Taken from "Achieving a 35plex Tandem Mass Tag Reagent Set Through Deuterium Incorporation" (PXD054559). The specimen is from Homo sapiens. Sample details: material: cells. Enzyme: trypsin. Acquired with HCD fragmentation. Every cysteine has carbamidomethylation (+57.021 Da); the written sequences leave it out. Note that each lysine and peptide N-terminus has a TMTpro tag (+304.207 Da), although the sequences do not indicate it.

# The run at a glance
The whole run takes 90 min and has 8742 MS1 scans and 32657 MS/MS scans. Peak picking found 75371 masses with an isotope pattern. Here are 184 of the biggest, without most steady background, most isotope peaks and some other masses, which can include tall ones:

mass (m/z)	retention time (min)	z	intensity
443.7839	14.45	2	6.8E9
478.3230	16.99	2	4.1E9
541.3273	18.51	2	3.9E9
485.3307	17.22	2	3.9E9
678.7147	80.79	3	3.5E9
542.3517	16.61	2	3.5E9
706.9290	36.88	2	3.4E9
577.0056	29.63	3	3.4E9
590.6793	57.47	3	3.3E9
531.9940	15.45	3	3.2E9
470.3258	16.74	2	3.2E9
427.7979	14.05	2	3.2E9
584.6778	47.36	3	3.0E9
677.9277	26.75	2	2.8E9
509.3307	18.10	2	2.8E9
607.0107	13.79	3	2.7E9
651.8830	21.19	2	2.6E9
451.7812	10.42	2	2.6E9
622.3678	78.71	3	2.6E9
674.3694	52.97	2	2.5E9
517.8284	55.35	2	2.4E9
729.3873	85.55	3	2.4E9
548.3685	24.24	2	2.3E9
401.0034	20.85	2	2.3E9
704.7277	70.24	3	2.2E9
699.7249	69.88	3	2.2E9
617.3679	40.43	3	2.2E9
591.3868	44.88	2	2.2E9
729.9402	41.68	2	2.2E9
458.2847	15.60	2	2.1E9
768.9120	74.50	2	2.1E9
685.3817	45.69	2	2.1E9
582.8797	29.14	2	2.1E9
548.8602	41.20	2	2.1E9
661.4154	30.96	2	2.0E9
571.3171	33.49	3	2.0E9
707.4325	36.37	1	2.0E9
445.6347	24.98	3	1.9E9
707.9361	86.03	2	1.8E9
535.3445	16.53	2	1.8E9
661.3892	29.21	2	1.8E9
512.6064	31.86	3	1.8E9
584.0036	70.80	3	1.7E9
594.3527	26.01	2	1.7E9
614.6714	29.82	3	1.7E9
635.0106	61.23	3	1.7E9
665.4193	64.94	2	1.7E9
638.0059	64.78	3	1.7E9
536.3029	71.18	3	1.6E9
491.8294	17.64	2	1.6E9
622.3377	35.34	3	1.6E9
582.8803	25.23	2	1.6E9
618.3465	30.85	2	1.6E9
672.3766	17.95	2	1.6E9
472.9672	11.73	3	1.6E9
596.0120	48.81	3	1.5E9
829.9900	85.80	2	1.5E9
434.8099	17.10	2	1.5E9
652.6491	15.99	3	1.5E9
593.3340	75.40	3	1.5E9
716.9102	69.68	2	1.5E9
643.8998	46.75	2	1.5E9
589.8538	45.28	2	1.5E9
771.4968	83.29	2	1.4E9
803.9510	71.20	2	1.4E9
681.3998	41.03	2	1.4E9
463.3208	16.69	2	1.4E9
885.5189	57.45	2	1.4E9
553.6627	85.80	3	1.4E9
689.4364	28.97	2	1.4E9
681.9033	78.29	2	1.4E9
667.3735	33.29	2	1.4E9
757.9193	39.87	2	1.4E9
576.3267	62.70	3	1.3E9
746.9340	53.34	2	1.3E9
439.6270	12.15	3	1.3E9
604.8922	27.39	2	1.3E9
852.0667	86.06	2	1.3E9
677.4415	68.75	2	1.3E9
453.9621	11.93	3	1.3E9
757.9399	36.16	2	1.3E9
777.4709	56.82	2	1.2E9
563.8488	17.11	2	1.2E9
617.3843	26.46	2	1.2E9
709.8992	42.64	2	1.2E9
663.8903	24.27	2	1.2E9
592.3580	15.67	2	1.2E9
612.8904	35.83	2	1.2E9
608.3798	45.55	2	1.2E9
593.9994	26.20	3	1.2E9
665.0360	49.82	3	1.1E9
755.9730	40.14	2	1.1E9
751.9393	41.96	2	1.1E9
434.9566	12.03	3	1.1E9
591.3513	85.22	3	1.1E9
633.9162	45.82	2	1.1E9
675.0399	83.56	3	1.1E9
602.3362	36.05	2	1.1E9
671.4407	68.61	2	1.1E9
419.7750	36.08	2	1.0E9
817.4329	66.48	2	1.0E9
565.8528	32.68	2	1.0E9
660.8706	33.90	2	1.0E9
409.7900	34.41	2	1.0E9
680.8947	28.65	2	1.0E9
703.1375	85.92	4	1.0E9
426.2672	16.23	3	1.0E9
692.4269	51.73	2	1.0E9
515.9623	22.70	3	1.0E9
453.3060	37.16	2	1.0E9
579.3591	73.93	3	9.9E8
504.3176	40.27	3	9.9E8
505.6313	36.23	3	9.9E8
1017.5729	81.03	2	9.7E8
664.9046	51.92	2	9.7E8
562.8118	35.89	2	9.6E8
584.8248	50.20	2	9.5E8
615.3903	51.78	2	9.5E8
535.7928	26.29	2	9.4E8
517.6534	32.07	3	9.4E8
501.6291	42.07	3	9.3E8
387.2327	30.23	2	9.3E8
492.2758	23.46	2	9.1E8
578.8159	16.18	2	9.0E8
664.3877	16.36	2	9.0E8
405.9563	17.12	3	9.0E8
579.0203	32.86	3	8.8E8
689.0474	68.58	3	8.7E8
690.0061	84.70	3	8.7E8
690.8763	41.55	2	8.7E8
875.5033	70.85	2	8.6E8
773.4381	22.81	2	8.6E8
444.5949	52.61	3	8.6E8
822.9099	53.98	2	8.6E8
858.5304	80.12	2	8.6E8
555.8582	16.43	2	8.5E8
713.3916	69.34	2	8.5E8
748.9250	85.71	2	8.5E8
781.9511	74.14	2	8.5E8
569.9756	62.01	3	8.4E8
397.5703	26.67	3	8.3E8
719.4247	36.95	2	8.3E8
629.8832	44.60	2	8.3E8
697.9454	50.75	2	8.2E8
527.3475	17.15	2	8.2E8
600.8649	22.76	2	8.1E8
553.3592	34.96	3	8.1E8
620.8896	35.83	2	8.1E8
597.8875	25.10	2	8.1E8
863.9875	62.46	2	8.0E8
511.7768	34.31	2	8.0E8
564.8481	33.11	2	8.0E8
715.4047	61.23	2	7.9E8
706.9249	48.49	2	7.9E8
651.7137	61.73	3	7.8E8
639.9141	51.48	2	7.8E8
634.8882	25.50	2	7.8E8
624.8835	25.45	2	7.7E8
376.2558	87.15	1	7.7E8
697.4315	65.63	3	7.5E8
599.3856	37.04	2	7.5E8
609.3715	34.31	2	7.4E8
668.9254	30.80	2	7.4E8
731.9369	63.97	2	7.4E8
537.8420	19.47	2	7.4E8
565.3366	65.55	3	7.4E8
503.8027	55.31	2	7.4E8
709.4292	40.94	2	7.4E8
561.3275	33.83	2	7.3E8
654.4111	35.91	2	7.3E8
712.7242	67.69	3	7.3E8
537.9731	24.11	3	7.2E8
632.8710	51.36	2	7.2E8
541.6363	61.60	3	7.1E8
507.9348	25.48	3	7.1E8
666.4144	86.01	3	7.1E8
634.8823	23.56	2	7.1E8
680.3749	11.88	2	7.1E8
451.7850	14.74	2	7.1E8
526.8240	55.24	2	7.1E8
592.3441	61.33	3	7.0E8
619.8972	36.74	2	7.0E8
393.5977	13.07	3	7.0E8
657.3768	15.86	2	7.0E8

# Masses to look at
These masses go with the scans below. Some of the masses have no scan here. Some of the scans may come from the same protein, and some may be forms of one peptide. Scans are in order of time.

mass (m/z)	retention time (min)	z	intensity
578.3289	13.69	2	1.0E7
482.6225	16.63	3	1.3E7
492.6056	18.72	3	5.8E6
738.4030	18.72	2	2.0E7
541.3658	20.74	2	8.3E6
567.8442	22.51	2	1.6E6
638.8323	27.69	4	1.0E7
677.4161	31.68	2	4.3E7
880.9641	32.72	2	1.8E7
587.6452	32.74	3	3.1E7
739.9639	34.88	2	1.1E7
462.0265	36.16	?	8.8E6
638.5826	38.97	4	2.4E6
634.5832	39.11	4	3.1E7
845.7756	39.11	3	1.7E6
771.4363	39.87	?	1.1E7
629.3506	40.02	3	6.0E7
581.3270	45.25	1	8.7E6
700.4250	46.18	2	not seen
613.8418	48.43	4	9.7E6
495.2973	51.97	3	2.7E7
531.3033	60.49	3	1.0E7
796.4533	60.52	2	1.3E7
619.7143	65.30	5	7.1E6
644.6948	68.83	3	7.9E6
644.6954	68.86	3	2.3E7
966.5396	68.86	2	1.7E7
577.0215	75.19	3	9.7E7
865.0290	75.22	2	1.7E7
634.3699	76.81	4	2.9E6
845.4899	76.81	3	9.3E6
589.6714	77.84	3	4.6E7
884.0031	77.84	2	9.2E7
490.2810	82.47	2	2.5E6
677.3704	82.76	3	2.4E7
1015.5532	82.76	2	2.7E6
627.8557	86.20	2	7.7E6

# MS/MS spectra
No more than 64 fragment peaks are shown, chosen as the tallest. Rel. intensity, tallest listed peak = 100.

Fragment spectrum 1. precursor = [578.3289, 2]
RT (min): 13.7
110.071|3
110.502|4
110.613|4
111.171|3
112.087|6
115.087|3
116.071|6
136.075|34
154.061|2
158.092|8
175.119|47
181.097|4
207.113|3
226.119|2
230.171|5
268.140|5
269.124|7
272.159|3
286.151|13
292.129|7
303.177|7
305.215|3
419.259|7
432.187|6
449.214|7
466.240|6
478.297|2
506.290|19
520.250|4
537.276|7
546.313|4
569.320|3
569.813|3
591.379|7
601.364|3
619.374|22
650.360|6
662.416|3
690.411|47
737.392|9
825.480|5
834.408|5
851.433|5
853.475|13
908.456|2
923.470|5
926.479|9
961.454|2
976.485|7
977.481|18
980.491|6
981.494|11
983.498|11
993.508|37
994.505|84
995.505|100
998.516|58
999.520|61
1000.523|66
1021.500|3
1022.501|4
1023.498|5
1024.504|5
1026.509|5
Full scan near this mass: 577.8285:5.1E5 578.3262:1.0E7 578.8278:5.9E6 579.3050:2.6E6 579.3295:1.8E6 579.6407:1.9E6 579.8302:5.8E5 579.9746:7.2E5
Top hit: NSLAYQR
Certainty: very likely
Lower-ranked matches: none close
Protein: Pre-mRNA-splicing factor CWC22 homolog (CWC22, Q9HCG8)
Identified fragments: 112.087 [R-NH3 immonium], 136.075 [Y immonium], 158.092 [y1-NH3], 175.119 [y1], 272.159 [internal-SLA], 286.151 [y2-NH3], 303.177 [y2], 305.215 [tag ion], 419.259 [b1], 449.214 [y3-NH3], 466.240 [y3], 478.297 [a2], 506.290 [b2], 520.250 [y4-NH3], 537.276 [y4], 569.320 [p-H2O^2+], 569.813 [p-NH3^2+], 591.379 [a3], 601.364 [b3-H2O], 619.374 [b3], 650.360 [y5], 662.416 [a4], 690.411 [b4], 737.392 [y6], 825.480 [a5], 853.475 [b5]

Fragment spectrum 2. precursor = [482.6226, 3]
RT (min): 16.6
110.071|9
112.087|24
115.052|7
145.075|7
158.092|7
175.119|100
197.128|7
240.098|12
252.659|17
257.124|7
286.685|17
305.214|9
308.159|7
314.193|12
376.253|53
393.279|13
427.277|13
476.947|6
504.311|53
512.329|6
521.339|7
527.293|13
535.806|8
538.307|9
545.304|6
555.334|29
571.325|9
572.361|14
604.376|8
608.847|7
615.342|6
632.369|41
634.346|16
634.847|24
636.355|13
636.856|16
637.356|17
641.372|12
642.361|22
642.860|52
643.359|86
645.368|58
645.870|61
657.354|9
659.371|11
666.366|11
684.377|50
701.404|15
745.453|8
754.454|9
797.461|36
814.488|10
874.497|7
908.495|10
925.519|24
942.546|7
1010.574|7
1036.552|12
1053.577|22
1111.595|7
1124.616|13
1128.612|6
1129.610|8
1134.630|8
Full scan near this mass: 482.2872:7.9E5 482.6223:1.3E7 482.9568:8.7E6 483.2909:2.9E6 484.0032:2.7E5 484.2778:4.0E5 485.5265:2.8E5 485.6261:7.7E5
Top hit: AQQLEQIRR
Certainty: near certain
Lower-ranked matches: none close
Protein: Inositol-3-phosphate synthase 1 (ISYNA1, Q9NPH2)
Identified fragments: 112.087 [R-NH3 immonium], 158.092 [y1-NH3], 175.119 [y1], 257.124 [internal-QQ], 286.685 [y4^2+], 305.214 [tag ion], 314.193 [y2-NH3], 376.253 [b1], 427.277 [y3-NH3], 476.947 [p-NH3^3+], 504.311 [b2], 527.293 [y8-NH3^2+], 535.806 [y8^2+], 555.334 [y4-NH3], 572.361 [y4], 604.376 [a3], 615.342 [b3-NH3], 632.369 [b3], 684.377 [y5-NH3], 701.404 [y5], 745.453 [b4], 797.461 [y6-NH3], 814.488 [y6], 874.497 [b5], 925.519 [y7-NH3], 942.546 [y7], 1053.577 [y8-NH3]

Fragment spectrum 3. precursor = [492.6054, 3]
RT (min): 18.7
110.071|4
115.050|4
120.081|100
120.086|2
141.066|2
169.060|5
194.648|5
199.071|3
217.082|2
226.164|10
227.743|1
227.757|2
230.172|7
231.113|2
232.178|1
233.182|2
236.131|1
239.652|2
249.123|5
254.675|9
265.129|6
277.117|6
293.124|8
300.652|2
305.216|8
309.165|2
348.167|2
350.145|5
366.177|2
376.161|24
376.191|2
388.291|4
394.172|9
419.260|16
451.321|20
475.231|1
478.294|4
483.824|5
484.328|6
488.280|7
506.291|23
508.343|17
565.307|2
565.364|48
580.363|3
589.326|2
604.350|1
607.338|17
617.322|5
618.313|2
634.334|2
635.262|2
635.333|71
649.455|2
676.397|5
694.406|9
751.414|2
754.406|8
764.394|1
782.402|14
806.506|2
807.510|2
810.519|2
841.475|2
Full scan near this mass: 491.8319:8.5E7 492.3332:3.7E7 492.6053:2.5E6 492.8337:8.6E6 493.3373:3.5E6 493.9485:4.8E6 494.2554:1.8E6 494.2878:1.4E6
Top hit: NSEFEGGK
Certainty: near certain
Lower-ranked matches: none close
Protein: Nuclear pore complex protein Nup88 (NUP88, Q99567)
Identified fragments: 115.050 [internal-GG], 120.081 [F immonium], 199.071 [internal-SE-H2O], 217.082 [internal-SE], 226.164 [y1^2+], 249.123 [internal-EF-CO], 254.675 [y2^2+], 277.117 [internal-EF], 305.216 [tag ion], 419.260 [b1], 451.321 [y1], 478.294 [a2], 488.280 [b2-H2O], 506.291 [b2], 508.343 [y2], 565.364 [y3], 607.338 [a3], 617.322 [b3-H2O], 635.333 [b3], 676.397 [y4-H2O], 694.406 [y4], 754.406 [a4], 764.394 [b4-H2O], 782.402 [b4], 841.475 [y5]

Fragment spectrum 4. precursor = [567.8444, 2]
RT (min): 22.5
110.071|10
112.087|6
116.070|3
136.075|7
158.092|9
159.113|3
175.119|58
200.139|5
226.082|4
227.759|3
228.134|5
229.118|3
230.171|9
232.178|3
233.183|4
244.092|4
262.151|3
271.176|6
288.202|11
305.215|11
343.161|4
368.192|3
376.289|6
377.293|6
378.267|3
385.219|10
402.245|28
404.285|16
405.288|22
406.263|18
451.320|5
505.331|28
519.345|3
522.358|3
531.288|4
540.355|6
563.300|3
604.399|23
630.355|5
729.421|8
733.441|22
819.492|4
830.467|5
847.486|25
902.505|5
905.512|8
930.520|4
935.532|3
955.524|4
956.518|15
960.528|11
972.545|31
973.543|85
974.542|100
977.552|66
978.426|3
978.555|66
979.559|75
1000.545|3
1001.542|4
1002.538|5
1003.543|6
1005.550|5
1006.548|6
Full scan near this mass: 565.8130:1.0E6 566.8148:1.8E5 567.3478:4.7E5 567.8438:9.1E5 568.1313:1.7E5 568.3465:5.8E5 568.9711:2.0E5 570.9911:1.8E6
Top hit: TVVENIR
Certainty: near certain
Lower-ranked matches: none close
Protein: Nuclear pore complex protein Nup107 (NUP107, P57740)
Identified fragments: 112.087 [R-NH3 immonium], 158.092 [y1-NH3], 175.119 [y1], 271.176 [y2-NH3], 288.202 [y2], 305.215 [tag ion], 343.161 [internal-VEN], 378.267 [a1], 385.219 [y3-NH3], 402.245 [y3], 406.263 [b1], 505.331 [b2], 531.288 [y4], 604.399 [b3], 630.355 [y5], 729.421 [y6], 733.441 [b4], 819.492 [a5], 830.467 [b5-NH3], 847.486 [b5]

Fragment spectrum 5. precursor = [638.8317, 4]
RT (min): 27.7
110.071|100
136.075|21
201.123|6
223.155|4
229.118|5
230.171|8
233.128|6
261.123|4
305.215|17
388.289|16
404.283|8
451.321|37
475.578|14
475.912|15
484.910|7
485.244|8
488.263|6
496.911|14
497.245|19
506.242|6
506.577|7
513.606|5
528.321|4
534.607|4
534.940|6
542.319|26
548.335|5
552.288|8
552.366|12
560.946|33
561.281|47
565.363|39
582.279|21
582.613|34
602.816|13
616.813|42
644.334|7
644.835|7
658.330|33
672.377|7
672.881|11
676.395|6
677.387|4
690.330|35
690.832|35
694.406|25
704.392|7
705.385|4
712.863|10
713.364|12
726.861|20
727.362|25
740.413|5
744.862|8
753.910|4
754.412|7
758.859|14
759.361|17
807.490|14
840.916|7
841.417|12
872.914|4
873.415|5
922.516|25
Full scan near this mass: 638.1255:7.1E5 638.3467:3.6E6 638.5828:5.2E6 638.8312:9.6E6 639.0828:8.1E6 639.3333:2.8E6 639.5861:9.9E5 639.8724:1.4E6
Top hit: VANDRDQEM(ox)HIDLENK with an M+1 precursor
Certainty: near certain
Lower-ranked matches: none close
Protein: Pre-mRNA-splicing factor CWC22 homolog (CWC22, Q9HCG8)
Identified fragments: 110.071 [H immonium], 201.123 [internal-ID-CO], 229.118 [internal-ID], 305.215 [tag ion], 404.283 [b1], 451.321 [y1], 488.263 [b6^2+], 506.242 [b10^3+], 506.577 [b10^3+ iso1], 548.335 [y2-NH3], 552.288 [b7^2+], 565.363 [y2], 582.279 [b12^3+], 582.613 [b12^3+ iso1], 616.813 [b8^2+], 676.395 [y3-H2O], 690.330 [b9^2+], 690.832 [b9^2+ iso1], 694.406 [y3], 704.392 [b4], 758.859 [b10^2+], 759.361 [b10^2+ iso1], 807.490 [y4], 872.914 [b12^2+], 873.415 [b12^2+ iso1], 922.516 [y5]

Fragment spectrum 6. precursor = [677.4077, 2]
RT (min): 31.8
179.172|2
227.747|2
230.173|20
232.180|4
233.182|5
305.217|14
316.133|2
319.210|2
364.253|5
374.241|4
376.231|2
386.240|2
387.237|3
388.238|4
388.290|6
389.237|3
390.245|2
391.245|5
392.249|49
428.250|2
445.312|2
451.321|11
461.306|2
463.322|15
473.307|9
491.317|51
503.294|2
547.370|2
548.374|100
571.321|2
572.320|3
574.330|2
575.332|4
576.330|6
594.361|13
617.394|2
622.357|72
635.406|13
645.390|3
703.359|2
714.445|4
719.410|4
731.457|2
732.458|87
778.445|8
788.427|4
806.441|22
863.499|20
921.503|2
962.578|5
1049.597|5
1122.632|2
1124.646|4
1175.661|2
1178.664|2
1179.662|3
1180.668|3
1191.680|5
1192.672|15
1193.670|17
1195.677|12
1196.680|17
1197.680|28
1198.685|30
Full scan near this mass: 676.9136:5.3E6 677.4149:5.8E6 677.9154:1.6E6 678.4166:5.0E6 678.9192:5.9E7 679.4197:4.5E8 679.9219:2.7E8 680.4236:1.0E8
Top hit: no reliable match

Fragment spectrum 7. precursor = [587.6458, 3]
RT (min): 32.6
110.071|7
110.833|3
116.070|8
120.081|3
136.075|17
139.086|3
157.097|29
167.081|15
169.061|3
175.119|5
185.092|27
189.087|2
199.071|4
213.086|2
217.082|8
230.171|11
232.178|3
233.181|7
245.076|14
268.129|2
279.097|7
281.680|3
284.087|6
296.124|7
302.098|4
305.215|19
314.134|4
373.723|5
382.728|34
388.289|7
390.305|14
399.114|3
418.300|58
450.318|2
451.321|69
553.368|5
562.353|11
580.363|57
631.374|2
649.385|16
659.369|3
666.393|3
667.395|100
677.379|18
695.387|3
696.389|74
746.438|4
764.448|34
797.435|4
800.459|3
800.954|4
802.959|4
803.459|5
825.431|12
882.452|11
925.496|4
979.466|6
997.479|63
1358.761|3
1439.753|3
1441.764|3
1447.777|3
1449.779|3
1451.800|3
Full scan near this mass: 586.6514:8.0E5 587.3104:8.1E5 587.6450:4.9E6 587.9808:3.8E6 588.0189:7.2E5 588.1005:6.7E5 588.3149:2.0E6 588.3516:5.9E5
Top hit: LYDEGDPSEK
Certainty: near certain
Lower-ranked matches: none close
Protein: Nucleus accumbens-associated protein 1 (NACC1, Q96RE7)
Identified fragments: 136.075 [Y immonium], 157.097 [internal-PS-CO], 167.081 [internal-PS-H2O], 185.092 [internal-PS], 189.087 [internal-SE-CO], 199.071 [internal-SE-H2O], 213.086 [internal-DP], 217.082 [internal-SE], 245.076 [internal-DE], 279.097 [internal-YD], 281.680 [y2-H2O^2+], 284.087 [internal-DEG-H2O], 296.124 [internal-PSE-H2O], 302.098 [internal-DEG], 305.215 [tag ion], 314.134 [internal-PSE], 373.723 [y4-H2O^2+], 382.728 [y4^2+], 390.305 [a1], 418.300 [b1], 451.321 [y1], 553.368 [a2], 562.353 [y2-H2O], 580.363 [y2], 649.385 [y3-H2O], 667.395 [y3], 696.389 [b3], 746.438 [y4-H2O], 764.448 [y4], 797.435 [a4], 825.431 [b4], 882.452 [b5], 979.466 [b6-H2O], 997.479 [b6]

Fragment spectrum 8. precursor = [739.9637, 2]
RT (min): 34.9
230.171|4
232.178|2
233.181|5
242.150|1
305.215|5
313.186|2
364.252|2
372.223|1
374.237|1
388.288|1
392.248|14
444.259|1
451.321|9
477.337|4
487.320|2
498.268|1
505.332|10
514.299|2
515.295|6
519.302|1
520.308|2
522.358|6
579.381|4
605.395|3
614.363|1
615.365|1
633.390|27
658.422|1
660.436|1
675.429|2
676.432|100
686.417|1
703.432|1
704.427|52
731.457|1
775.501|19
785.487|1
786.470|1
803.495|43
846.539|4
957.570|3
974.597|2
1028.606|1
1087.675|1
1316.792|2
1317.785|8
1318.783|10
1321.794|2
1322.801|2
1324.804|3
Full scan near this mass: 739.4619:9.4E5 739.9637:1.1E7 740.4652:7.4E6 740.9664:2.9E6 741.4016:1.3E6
Top hit: SLQAVPGAK
Certainty: near certain
Lower-ranked matches: none close
Protein: Epiplakin (EPPK1, P58107)
Identified fragments: 242.150 [internal-LQ], 305.215 [tag ion], 313.186 [internal-LQA], 364.252 [a1], 392.248 [b1], 451.321 [y1], 477.337 [a2], 487.320 [b2-H2O], 505.332 [b2], 522.358 [y2], 579.381 [y3], 605.395 [a3], 633.390 [b3], 658.422 [y4-H2O], 676.432 [y4], 686.417 [b4-H2O], 704.427 [b4], 731.457 [p-NH3^2+], 775.501 [y5], 785.487 [b5-H2O], 786.470 [b5-NH3], 803.495 [b5], 846.539 [y6], 957.570 [b7], 974.597 [y7], 1028.606 [b8], 1087.675 [y8]

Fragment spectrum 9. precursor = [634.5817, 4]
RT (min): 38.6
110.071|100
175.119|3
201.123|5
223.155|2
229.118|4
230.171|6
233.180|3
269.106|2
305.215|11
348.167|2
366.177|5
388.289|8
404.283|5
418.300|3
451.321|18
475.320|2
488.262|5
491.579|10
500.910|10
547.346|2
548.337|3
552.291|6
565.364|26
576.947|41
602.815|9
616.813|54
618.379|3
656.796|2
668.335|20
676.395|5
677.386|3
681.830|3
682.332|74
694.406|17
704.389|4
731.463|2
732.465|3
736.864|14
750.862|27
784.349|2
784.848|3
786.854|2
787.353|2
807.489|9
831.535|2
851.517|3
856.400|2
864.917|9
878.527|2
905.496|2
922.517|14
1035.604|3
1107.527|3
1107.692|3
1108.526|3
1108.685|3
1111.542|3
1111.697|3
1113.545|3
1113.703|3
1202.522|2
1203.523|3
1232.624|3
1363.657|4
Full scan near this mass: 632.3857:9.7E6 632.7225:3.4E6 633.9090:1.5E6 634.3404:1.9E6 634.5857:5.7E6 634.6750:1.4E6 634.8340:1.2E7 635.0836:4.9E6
Top hit: VANDRDQEMHIDLENK
Certainty: near certain
Lower-ranked matches: none close
Protein: Pre-mRNA-splicing factor CWC22 homolog (CWC22, Q9HCG8)
Identified fragments: 110.071 [H immonium], 201.123 [internal-ID-CO], 229.118 [internal-ID], 269.106 [internal-MH], 305.215 [tag ion], 366.177 [internal-HID], 404.283 [b1], 451.321 [y1], 475.320 [b2], 488.262 [b6^2+], 500.910 [b10^3+], 548.337 [y2-NH3], 552.291 [b7^2+], 565.364 [y2], 576.947 [b12^3+], 616.813 [b8^2+], 676.395 [y3-H2O], 682.332 [b9^2+], 694.406 [y3], 704.389 [b4], 750.862 [b10^2+], 807.489 [y4], 856.400 [b12-NH3^2+], 864.917 [b12^2+], 905.496 [y5-NH3], 922.517 [y5], 1035.604 [y6], 1232.624 [b8], 1363.657 [b9]

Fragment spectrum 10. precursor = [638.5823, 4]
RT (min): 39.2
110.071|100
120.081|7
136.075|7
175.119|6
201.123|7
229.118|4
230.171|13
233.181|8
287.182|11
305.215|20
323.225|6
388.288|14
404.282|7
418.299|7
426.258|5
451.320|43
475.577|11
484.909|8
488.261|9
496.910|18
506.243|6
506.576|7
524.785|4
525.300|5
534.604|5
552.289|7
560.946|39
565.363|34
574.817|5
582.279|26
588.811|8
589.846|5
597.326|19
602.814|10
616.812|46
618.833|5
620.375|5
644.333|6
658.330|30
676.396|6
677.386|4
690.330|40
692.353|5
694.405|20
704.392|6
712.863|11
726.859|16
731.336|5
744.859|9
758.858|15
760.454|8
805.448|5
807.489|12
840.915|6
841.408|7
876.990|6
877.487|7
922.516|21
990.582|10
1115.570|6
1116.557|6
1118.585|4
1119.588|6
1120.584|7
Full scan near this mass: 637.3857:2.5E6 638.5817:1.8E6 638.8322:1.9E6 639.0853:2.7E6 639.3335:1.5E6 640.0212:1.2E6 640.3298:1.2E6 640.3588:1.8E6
Compared with scan 9, this peptide measures about 16.00 Da heavier. Shared peaks include scan 9's b6^2+, b7^2+, b8^2+, y1, y2, y3, y4 and y5. Moved by the same mass, divided by the ion's charge: scan 9's b9^2+ to 690.330, b10^2+ to 758.858, b10^3+ to 506.243, b12^3+ to 582.279.
Top hit: VANDRDQEM(ox)HIDLENK
Certainty: near certain
Lower-ranked matches: none close
Protein: Pre-mRNA-splicing factor CWC22 homolog (CWC22, Q9HCG8)
Identified fragments: 110.071 [H immonium], 201.123 [internal-ID-CO], 229.118 [internal-ID], 305.215 [tag ion], 404.282 [b1], 451.320 [y1], 488.261 [b6^2+], 506.243 [b10^3+], 506.576 [b10^3+ iso1], 552.289 [b7^2+], 565.363 [y2], 582.279 [b12^3+], 616.812 [b8^2+], 676.396 [y3-H2O], 690.330 [b9^2+], 694.405 [y3], 704.392 [b4], 758.858 [b10^2+], 807.489 [y4], 922.516 [y5]

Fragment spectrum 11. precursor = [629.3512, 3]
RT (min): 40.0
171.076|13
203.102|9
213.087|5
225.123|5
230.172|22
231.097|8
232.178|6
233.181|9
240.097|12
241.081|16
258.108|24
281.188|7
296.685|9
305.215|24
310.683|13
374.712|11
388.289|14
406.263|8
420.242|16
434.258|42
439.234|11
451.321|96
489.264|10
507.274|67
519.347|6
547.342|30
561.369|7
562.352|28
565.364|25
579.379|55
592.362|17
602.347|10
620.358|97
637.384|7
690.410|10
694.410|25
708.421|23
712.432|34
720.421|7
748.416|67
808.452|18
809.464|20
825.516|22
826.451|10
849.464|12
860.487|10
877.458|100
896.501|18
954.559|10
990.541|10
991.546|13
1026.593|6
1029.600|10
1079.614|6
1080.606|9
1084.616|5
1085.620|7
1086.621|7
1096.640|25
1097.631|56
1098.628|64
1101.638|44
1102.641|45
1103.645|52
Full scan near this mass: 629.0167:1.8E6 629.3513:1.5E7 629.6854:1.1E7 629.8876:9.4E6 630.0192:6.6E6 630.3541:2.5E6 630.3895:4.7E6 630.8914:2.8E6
Top hit: DSLQELSTEQK
Certainty: near certain
Lower-ranked matches: none close
Protein: Nuclear pore complex protein Nup88 (NUP88, Q99567)
Identified fragments: 203.102 [internal-TE-CO], 213.087 [internal-TE-H2O], 231.097 [internal-TE], 240.097 [internal-QE-H2O], 258.108 [internal-QE], 305.215 [tag ion], 420.242 [b1], 451.321 [y1], 489.264 [b2-H2O], 507.274 [b2], 561.369 [y2-H2O], 562.352 [y2-NH3], 579.379 [y2], 592.362 [a3], 602.347 [b3-H2O], 620.358 [b3], 690.410 [y3-H2O], 708.421 [y3], 720.421 [a4], 748.416 [b4], 809.464 [y4], 849.464 [a5], 877.458 [b5], 896.501 [y5], 990.541 [b6]

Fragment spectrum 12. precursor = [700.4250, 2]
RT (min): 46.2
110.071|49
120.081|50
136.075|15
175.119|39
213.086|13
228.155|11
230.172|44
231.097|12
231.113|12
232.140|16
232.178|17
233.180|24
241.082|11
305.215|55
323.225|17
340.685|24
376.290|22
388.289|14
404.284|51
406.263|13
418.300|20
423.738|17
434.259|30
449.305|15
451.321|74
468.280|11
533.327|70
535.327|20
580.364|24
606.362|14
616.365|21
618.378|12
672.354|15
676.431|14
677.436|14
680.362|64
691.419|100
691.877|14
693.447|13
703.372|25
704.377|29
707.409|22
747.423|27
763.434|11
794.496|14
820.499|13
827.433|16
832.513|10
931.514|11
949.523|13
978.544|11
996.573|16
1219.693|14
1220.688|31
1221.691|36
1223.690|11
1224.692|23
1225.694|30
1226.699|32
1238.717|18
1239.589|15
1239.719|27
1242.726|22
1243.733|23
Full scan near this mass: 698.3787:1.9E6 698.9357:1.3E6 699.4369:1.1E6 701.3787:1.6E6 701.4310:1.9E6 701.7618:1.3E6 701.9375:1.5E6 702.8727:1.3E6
Top hit: VMATIEK
Certainty: near certain
Lower-ranked matches: none close
Protein: B-cell CLL/lymphoma 7 protein family member C (BCL7C, Q8WUZ0)
Identified fragments: 305.215 [tag ion], 376.290 [a1], 404.284 [b1], 451.321 [y1], 535.327 [b2], 580.364 [y2], 606.362 [b3], 691.419 [p-H2O^2+], 693.447 [y3], 707.409 [b4], 794.496 [y4], 820.499 [b5], 996.573 [y6]

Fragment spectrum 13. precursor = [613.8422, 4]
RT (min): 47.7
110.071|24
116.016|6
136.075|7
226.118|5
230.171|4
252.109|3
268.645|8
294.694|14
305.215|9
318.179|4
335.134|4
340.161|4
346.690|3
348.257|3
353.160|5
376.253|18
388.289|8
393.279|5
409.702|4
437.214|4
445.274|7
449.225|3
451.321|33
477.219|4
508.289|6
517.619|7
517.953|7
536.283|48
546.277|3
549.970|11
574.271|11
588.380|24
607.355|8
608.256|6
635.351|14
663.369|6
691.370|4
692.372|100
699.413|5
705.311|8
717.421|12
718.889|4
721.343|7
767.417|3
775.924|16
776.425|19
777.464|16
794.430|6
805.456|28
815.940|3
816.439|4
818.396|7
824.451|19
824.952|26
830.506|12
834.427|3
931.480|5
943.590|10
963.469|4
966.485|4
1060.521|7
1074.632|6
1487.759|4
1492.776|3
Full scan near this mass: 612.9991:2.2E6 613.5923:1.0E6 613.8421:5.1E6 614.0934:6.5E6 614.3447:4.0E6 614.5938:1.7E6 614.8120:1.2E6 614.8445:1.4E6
Top hit: ACVGLPPQNHMLLEHK
Certainty: near certain
Lower-ranked matches: none close
Protein: Inositol-3-phosphate synthase 1 (ISYNA1, Q9NPH2)
Identified fragments: 110.071 [H immonium], 226.118 [internal-PQ], 252.109 [internal-NH], 294.694 [y2^2+], 305.215 [tag ion], 340.161 [internal-PQN], 348.257 [a1], 376.253 [b1], 437.214 [internal-PPQN], 451.321 [y1], 477.219 [internal-PQNH], 508.289 [a2], 517.619 [y10^3+], 517.953 [y10^3+ iso1], 536.283 [b2], 549.970 [y11^3+], 574.271 [internal-PPQNH], 588.380 [y2], 607.355 [a3], 635.351 [b3], 663.369 [y8^2+], 692.372 [b4], 699.413 [y3-H2O], 705.311 [internal-PPQNHM], 717.421 [y3], 718.889 [y9-NH3^2+], 721.343 [internal-PQNHML], 767.417 [y10-NH3^2+], 775.924 [y10^2+], 776.425 [y10^2+ iso1], 777.464 [a5], 805.456 [b5], 815.940 [y11-NH3^2+], 816.439 [y11-NH3^2+ iso1], 824.451 [y11^2+], 824.952 [y11^2+ iso1], 830.506 [y4], 943.590 [y5], 1074.632 [y6]

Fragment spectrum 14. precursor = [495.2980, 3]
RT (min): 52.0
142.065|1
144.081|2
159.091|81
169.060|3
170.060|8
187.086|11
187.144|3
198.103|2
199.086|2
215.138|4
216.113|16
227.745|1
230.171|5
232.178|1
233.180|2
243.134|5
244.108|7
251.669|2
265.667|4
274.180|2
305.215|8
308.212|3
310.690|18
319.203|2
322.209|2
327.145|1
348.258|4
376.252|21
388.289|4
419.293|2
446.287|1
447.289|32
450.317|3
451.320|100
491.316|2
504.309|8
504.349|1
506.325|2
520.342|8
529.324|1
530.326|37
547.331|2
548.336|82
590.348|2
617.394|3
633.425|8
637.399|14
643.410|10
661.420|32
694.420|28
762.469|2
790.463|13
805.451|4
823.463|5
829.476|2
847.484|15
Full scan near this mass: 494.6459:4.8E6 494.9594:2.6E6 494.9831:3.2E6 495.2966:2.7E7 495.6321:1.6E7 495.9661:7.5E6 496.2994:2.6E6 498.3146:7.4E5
Top hit: AATLEGWK
Certainty: near certain
Lower-ranked matches: none close
Protein: Nuclear pore complex protein Nup107 (NUP107, P57740)
Identified fragments: 159.091 [W immonium], 187.144 [internal-TL-CO], 215.138 [internal-TL], 216.113 [internal-GW-CO], 243.134 [internal-LE], 244.108 [internal-GW], 305.215 [tag ion], 310.690 [y2-NH3^2+], 319.203 [y2^2+], 348.258 [a1], 376.252 [b1], 419.293 [a2], 447.289 [b2], 451.320 [y1], 520.342 [a3], 530.326 [b3-H2O], 548.336 [b3], 633.425 [a4], 637.399 [y2], 643.410 [b4-H2O], 661.420 [b4], 694.420 [y3], 762.469 [a5], 790.463 [b5], 805.451 [y4-H2O], 823.463 [y4], 829.476 [b6-H2O], 847.484 [b6]

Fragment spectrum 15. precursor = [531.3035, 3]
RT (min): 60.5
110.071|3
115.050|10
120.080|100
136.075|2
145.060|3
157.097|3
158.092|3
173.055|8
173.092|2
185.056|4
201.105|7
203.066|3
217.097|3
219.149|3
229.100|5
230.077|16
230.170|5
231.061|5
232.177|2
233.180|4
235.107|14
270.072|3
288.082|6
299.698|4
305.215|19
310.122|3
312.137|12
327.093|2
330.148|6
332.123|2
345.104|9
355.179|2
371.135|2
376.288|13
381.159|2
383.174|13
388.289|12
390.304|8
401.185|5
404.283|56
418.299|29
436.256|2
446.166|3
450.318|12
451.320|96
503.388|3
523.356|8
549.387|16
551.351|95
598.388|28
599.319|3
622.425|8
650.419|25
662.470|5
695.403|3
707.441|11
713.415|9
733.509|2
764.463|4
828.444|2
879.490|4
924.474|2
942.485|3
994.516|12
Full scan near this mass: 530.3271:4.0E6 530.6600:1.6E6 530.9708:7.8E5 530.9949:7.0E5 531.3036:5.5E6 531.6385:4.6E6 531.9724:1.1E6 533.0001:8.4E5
Top hit: VFVGGDDFK
Certainty: near certain
Lower-ranked matches: none close
Protein: Inositol-3-phosphate synthase 1 (ISYNA1, Q9NPH2)
Identified fragments: 115.050 [internal-GG], 120.080 [F immonium], 145.060 [internal-GD-CO], 157.097 [internal-VG], 173.055 [internal-GD], 203.066 [internal-DD-CO], 230.077 [internal-GGD], 231.061 [internal-DD], 288.082 [internal-GDD], 299.698 [y2^2+], 305.215 [tag ion], 345.104 [internal-GGDD], 376.288 [a1], 404.283 [b1], 451.320 [y1], 523.356 [a2], 551.351 [b2], 598.388 [y2], 622.425 [a3], 650.419 [b3], 695.403 [y3-H2O], 707.441 [b4], 713.415 [y3], 764.463 [b5], 828.444 [y4], 879.490 [b6], 924.474 [y6-H2O], 942.485 [y6], 994.516 [b7]

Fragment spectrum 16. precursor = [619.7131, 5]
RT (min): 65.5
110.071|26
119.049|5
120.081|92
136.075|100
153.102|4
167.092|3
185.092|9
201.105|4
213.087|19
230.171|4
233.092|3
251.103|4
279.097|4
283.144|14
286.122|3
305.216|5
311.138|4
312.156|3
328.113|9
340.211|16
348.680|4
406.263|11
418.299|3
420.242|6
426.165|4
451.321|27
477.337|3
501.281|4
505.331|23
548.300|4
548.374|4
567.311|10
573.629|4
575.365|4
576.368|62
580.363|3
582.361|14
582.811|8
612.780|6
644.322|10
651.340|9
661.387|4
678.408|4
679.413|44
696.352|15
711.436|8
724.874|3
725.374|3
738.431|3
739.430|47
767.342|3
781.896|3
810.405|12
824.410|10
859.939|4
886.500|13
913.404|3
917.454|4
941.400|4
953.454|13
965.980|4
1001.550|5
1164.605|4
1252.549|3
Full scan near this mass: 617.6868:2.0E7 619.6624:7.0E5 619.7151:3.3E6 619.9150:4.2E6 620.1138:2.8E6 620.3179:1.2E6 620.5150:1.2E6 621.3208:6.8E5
Top hit: TVAYFYDPDVGNFHYGAGHPMK
Certainty: near certain
Lower-ranked matches: none close
Protein: Histone deacetylase 3 (HDAC3, O15379)
Identified fragments: 110.071 [H immonium], 120.081 [F immonium], 136.075 [Y immonium], 185.092 [internal-DP-CO], 213.087 [internal-DP], 251.103 [internal-YD-CO], 279.097 [internal-YD], 283.144 [internal-YF-CO], 305.216 [tag ion], 311.138 [internal-YF], 312.156 [internal-PDV], 328.113 [internal-DPD], 340.211 [y3^2+], 406.263 [b1], 426.165 [internal-FYD], 451.321 [y1], 477.337 [a2], 501.281 [y7^2+], 505.331 [b2], 548.374 [a3], 573.629 [y13^3+], 576.368 [b3], 582.361 [y2], 582.811 [y8^2+], 644.322 [y15^3+], 651.340 [y9^2+], 679.413 [y3], 711.436 [a4], 724.874 [y10^2+], 725.374 [y10^2+ iso1], 739.430 [b4], 781.896 [y11^2+], 810.405 [y12^2+], 859.939 [y13^2+], 886.500 [b5], 917.454 [y14^2+], 1001.550 [y7]

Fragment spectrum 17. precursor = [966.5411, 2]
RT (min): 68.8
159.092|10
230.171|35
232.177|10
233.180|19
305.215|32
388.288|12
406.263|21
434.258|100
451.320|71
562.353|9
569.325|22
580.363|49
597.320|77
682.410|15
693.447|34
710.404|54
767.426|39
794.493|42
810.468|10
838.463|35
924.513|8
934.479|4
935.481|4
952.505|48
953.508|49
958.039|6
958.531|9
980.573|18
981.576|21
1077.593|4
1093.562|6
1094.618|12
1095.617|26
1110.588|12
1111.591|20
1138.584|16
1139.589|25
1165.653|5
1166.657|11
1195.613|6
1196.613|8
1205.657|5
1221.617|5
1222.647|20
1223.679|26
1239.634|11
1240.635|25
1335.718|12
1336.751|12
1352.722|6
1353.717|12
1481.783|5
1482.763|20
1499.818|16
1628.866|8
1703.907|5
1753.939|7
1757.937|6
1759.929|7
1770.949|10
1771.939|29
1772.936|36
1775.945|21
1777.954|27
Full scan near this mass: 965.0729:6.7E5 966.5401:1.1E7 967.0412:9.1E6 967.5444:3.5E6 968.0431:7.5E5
Top hit: EYLGANWTLEK
Certainty: near certain
Lower-ranked matches: none close
Protein: Nuclear pore complex protein Nup107 (NUP107, P57740)
Identified fragments: 159.092 [W immonium], 305.215 [tag ion], 406.263 [a1], 434.258 [b1], 451.320 [y1], 562.353 [y2-H2O], 569.325 [a2], 580.363 [y2], 597.320 [b2], 682.410 [a3], 693.447 [y3], 710.404 [b3], 767.426 [b4], 794.493 [y4], 810.468 [a5], 838.463 [b5], 924.513 [a6], 935.481 [b6-NH3], 952.505 [b6], 953.508 [b6 iso1], 980.573 [y5], 981.576 [y5 iso1], 1077.593 [y6-NH3], 1094.618 [y6], 1110.588 [a7], 1138.584 [b7], 1165.653 [y7], 1205.657 [y8-NH3], 1221.617 [b8-H2O], 1239.634 [b8], 1352.722 [b9]

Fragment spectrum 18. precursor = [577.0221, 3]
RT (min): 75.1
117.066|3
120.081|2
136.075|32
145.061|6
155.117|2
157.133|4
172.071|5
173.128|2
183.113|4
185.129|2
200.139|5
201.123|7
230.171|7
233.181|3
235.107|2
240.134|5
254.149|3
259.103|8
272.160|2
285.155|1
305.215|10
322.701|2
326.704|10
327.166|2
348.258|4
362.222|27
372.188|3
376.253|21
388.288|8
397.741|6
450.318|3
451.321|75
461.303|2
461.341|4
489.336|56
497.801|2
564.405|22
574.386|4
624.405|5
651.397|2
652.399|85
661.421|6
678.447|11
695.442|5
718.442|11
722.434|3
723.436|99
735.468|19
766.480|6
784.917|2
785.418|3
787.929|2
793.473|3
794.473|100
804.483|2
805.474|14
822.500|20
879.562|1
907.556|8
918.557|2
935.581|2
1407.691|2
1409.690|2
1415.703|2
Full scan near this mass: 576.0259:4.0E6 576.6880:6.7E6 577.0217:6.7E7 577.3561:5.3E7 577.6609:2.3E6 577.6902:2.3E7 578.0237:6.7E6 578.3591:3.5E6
Top hit: AIYAALSGNLK
Certainty: near certain
Lower-ranked matches: none close
Protein: Nuclear pore complex protein Nup107 (NUP107, P57740)
Identified fragments: 117.066 [internal-SG-CO], 136.075 [Y immonium], 145.061 [internal-SG], 157.133 [internal-AL-CO], 172.071 [internal-GN], 173.128 [internal-LS-CO], 183.113 [internal-LS-H2O], 185.129 [internal-AL], 201.123 [internal-LS], 235.107 [internal-YA], 254.149 [internal-ALS-H2O], 259.103 [internal-SGN], 272.160 [internal-ALS], 285.155 [internal-GNL], 305.215 [tag ion], 348.258 [a1], 372.188 [internal-LSGN], 376.253 [b1], 451.321 [y1], 461.341 [a2], 489.336 [b2], 564.405 [y2], 624.405 [a3], 652.399 [b3], 661.421 [y3-NH3], 678.447 [y3], 695.442 [a4], 718.442 [y4-NH3], 723.436 [b4], 735.468 [y4], 766.480 [a5], 794.473 [b5], 804.483 [y5-H2O], 805.474 [y5-NH3], 822.500 [y5], 879.562 [a6], 907.556 [b6], 918.557 [y6-NH3], 935.581 [y6]

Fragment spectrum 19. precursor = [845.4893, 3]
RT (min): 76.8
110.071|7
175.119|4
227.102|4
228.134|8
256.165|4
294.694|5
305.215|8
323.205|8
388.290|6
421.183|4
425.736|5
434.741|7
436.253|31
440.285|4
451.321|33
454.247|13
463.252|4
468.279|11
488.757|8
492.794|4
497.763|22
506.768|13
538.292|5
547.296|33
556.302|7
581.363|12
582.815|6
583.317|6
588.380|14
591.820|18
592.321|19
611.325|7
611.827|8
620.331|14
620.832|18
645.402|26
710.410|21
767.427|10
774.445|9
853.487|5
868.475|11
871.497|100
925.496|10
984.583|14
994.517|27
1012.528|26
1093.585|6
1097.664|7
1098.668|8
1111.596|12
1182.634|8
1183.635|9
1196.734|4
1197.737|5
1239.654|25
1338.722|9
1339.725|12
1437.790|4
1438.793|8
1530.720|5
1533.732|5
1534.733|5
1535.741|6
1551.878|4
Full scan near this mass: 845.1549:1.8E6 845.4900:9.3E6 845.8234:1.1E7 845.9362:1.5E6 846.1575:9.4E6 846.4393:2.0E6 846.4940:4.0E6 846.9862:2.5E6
Top hit: YLEGTGSVAGVVLLPEGHK
Certainty: near certain
Lower-ranked matches: none close
Protein: Epiplakin (EPPK1, P58107)
Identified fragments: 110.071 [H immonium], 227.102 [internal-PE], 228.134 [internal-VAG], 256.165 [internal-GVV], 294.694 [y2^2+], 305.215 [tag ion], 323.205 [y3^2+], 421.183 [internal-PEGH], 436.253 [y5^2+], 440.285 [a1], 451.321 [y1], 468.279 [b1], 492.794 [y6^2+], 581.363 [b2], 588.380 [y2], 645.402 [y3], 710.410 [b3], 767.427 [b4], 774.445 [y4], 853.487 [y5-H2O], 868.475 [b5], 871.497 [y5], 925.496 [b6], 984.583 [y6], 994.517 [b7-H2O], 1012.528 [b7], 1093.585 [b8-H2O], 1097.664 [y7], 1098.668 [y7 iso1], 1111.596 [b8], 1182.634 [b9], 1183.635 [b9 iso1], 1196.734 [y8], 1197.737 [y8 iso1], 1239.654 [b10], 1338.722 [b11], 1339.725 [b11 iso1], 1437.790 [b12], 1438.793 [b12 iso1]

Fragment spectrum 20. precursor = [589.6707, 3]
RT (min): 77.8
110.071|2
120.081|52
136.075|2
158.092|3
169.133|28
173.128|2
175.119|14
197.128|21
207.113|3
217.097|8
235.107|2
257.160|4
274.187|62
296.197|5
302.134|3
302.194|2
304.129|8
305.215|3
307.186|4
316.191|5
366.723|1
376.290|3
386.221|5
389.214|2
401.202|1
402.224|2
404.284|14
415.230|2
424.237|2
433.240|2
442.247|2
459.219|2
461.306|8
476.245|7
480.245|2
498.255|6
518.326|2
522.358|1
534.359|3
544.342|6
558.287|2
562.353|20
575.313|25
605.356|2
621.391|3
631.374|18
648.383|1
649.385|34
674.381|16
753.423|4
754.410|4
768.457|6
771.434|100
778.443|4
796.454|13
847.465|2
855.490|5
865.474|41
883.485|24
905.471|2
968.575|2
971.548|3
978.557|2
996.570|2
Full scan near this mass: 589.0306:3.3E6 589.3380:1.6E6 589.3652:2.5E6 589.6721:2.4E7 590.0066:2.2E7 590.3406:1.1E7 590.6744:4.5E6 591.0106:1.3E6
Top hit: VGTSFSIPVVSDVR
Certainty: near certain
Lower-ranked matches: none close
Protein: Ribosomal RNA small subunit methyltransferase NEP1 (EMG1, Q92979)
Identified fragments: 120.081 [F immonium], 158.092 [y1-NH3], 169.133 [internal-PV-CO], 175.119 [y1], 197.128 [internal-PV], 207.113 [internal-SF-CO], 217.097 [internal-SF-H2O], 235.107 [internal-SF], 257.160 [y2-NH3], 274.187 [y2], 296.197 [internal-PVV], 302.134 [internal-VSD], 305.215 [tag ion], 376.290 [a1], 386.221 [y7^2+], 389.214 [y3], 401.202 [internal-VVSD], 404.284 [b1], 459.219 [y4-NH3], 461.306 [b2], 476.245 [y4], 498.255 [internal-PVVSD], 534.359 [a3], 544.342 [b3-H2O], 558.287 [y5-NH3], 562.353 [b3], 575.313 [y5], 621.391 [a4], 631.374 [b4-H2O], 649.385 [b4], 674.381 [y6], 753.423 [y7-H2O], 754.410 [y7-NH3], 768.457 [a5], 771.434 [y7], 778.443 [b5-H2O], 796.454 [b5], 855.490 [a6], 865.474 [b6-H2O], 883.485 [b6], 968.575 [a7], 971.548 [y9], 978.557 [b7-H2O], 996.570 [b7]

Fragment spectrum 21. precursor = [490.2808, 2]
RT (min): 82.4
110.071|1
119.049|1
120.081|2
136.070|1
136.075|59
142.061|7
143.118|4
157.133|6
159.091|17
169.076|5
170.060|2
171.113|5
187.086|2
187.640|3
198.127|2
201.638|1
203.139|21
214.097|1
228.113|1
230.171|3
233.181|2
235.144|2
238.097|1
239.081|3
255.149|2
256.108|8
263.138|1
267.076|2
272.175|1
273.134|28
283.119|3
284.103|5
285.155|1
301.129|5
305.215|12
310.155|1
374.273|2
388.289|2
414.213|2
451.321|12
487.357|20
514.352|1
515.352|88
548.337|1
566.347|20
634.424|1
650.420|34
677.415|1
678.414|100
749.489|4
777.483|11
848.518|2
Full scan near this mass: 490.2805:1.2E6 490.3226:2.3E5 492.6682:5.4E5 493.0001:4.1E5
Top hit: not identified

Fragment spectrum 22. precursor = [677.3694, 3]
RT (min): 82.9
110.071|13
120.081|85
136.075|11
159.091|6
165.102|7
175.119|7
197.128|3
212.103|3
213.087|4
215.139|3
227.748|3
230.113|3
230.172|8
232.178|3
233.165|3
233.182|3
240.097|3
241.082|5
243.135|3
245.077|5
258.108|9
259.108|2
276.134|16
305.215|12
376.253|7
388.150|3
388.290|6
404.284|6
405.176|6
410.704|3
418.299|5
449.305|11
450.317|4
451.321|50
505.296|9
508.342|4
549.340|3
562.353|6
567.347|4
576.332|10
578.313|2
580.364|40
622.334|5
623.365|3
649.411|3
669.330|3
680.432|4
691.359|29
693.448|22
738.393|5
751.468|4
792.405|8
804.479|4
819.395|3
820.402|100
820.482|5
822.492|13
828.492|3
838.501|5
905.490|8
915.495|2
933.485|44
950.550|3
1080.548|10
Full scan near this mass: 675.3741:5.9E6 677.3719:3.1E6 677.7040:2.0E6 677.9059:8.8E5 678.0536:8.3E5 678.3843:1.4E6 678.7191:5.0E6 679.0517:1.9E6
Top hit: AEADEIFQELEK
Certainty: near certain
Lower-ranked matches: none close
Protein: DNA oxidative demethylase ALKBH2 (ALKBH2, Q6NS38)
Identified fragments: 120.081 [F immonium], 215.139 [internal-EI-CO], 230.113 [internal-QE-CO], 240.097 [internal-QE-H2O], 243.135 [internal-EI], 245.077 [internal-DE], 258.108 [internal-QE], 276.134 [internal-FQ], 305.215 [tag ion], 376.253 [b1], 405.176 [internal-FQE], 451.321 [y1], 505.296 [b2], 562.353 [y2-H2O], 576.332 [b3], 580.364 [y2], 691.359 [b4], 693.448 [y3], 792.405 [a5], 804.479 [y4-H2O], 820.402 [b5], 822.492 [y4], 905.490 [a6], 933.485 [b6], 950.550 [y5], 1080.548 [b7]

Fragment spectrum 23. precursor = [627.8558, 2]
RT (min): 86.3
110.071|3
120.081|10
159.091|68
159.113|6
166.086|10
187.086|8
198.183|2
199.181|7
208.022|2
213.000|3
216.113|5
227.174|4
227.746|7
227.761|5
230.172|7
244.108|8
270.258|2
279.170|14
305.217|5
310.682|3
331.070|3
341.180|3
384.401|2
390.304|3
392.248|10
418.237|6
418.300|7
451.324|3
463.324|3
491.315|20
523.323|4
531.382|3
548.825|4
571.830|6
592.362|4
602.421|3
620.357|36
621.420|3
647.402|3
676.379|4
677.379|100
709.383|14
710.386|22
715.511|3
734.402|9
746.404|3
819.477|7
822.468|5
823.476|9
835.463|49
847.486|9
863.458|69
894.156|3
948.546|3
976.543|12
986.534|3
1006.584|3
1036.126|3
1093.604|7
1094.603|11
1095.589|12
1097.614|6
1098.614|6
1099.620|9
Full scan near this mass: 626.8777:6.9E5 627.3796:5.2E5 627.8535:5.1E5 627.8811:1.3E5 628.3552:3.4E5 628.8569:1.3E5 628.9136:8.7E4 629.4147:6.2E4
Top hit: SVEGWILF
Certainty: near certain
Lower-ranked matches: none close
Protein: Isoform 2 of RNA-binding protein 8A (RBM8A, Q9Y5S9-2) (or a close relative)
Identified fragments: 120.081 [F immonium], 159.091 [W immonium], 166.086 [y1], 199.181 [internal-IL-CO], 216.113 [internal-GW-CO], 227.174 [internal-IL], 244.108 [internal-GW], 279.170 [y2], 305.217 [tag ion], 392.248 [b1], 463.324 [a2], 491.315 [b2], 592.362 [a3], 620.357 [b3], 677.379 [b4], 835.463 [a5], 863.458 [b5], 948.546 [a6], 976.543 [b6]

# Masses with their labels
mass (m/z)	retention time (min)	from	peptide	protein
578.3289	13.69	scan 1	NSLAYQR	CWC22
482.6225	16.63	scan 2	AQQLEQIRR	ISYNA1
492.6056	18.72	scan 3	NSEFEGGK	NUP88
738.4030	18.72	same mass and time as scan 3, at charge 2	NSEFEGGK	NUP88
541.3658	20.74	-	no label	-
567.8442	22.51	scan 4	TVVENIR	NUP107
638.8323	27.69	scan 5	VANDRDQEM(ox)HIDLENK with an M+1 precursor	CWC22
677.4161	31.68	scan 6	no label	-
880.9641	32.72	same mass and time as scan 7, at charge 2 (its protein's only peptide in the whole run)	LYDEGDPSEK	NACC1 (rests on one peptide)
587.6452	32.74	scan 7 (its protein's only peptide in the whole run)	LYDEGDPSEK	NACC1 (rests on one peptide)
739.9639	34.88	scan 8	SLQAVPGAK	EPPK1
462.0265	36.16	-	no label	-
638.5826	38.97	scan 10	VANDRDQEM(ox)HIDLENK	CWC22
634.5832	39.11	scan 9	VANDRDQEMHIDLENK	CWC22
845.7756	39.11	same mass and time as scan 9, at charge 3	VANDRDQEMHIDLENK	CWC22
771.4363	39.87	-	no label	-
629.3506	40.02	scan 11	DSLQELSTEQK	NUP88
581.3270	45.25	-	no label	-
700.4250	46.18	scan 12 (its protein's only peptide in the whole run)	VMATIEK	BCL7C (rests on one peptide)
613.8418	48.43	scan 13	ACVGLPPQNHMLLEHK	ISYNA1
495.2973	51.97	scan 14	AATLEGWK	NUP107
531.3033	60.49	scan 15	VFVGGDDFK	ISYNA1
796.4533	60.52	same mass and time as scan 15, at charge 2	VFVGGDDFK	ISYNA1
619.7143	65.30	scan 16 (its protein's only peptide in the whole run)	TVAYFYDPDVGNFHYGAGHPMK	HDAC3 (rests on one peptide)
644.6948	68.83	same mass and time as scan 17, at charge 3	EYLGANWTLEK	NUP107
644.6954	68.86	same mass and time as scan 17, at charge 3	EYLGANWTLEK	NUP107
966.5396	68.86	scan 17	EYLGANWTLEK	NUP107
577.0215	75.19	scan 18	AIYAALSGNLK	NUP107
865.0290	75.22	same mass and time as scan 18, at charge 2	AIYAALSGNLK	NUP107
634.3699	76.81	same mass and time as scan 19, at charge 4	YLEGTGSVAGVVLLPEGHK	EPPK1
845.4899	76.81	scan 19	YLEGTGSVAGVVLLPEGHK	EPPK1
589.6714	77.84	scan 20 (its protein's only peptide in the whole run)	VGTSFSIPVVSDVR	EMG1 (rests on one peptide)
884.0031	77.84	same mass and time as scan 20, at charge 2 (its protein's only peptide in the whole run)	VGTSFSIPVVSDVR	EMG1 (rests on one peptide)
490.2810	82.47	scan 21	no label	-
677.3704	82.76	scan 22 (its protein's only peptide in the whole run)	AEADEIFQELEK	ALKBH2 (rests on one peptide)
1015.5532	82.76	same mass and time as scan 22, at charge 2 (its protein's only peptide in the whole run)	AEADEIFQELEK	ALKBH2 (rests on one peptide)
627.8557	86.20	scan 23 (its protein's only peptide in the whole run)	SVEGWILF	RBM8A (or a close relative) (rests on one peptide)

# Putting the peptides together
- Scans 1, 5, 9 and 10: 2 peptides of Pre-mRNA-splicing factor CWC22 homolog (CWC22, Q9HCG8). These scans cover residues 150-156 and 800-815 of its 908 residues.
- Scans 2, 13 and 15: 3 peptides of Inositol-3-phosphate synthase 1 (ISYNA1, Q9NPH2). These scans cover residues 201-209, 297-305 and 492-507 of its 558 residues.
- Scans 3 and 11: 2 peptides of Nuclear pore complex protein Nup88 (NUP88, Q99567). These scans cover residues 143-150 and 436-446 of its 741 residues.
- Scans 4, 14, 17 and 18: 4 peptides of Nuclear pore complex protein Nup107 (NUP107, P57740). These scans cover residues 375-382, 426-436, 481-491 and 638-644 of its 925 residues.
- Scans 8 and 19: 2 peptides of Epiplakin (EPPK1, P58107). These scans cover residues 280-298 and 1131-1139 of its 5088 residues.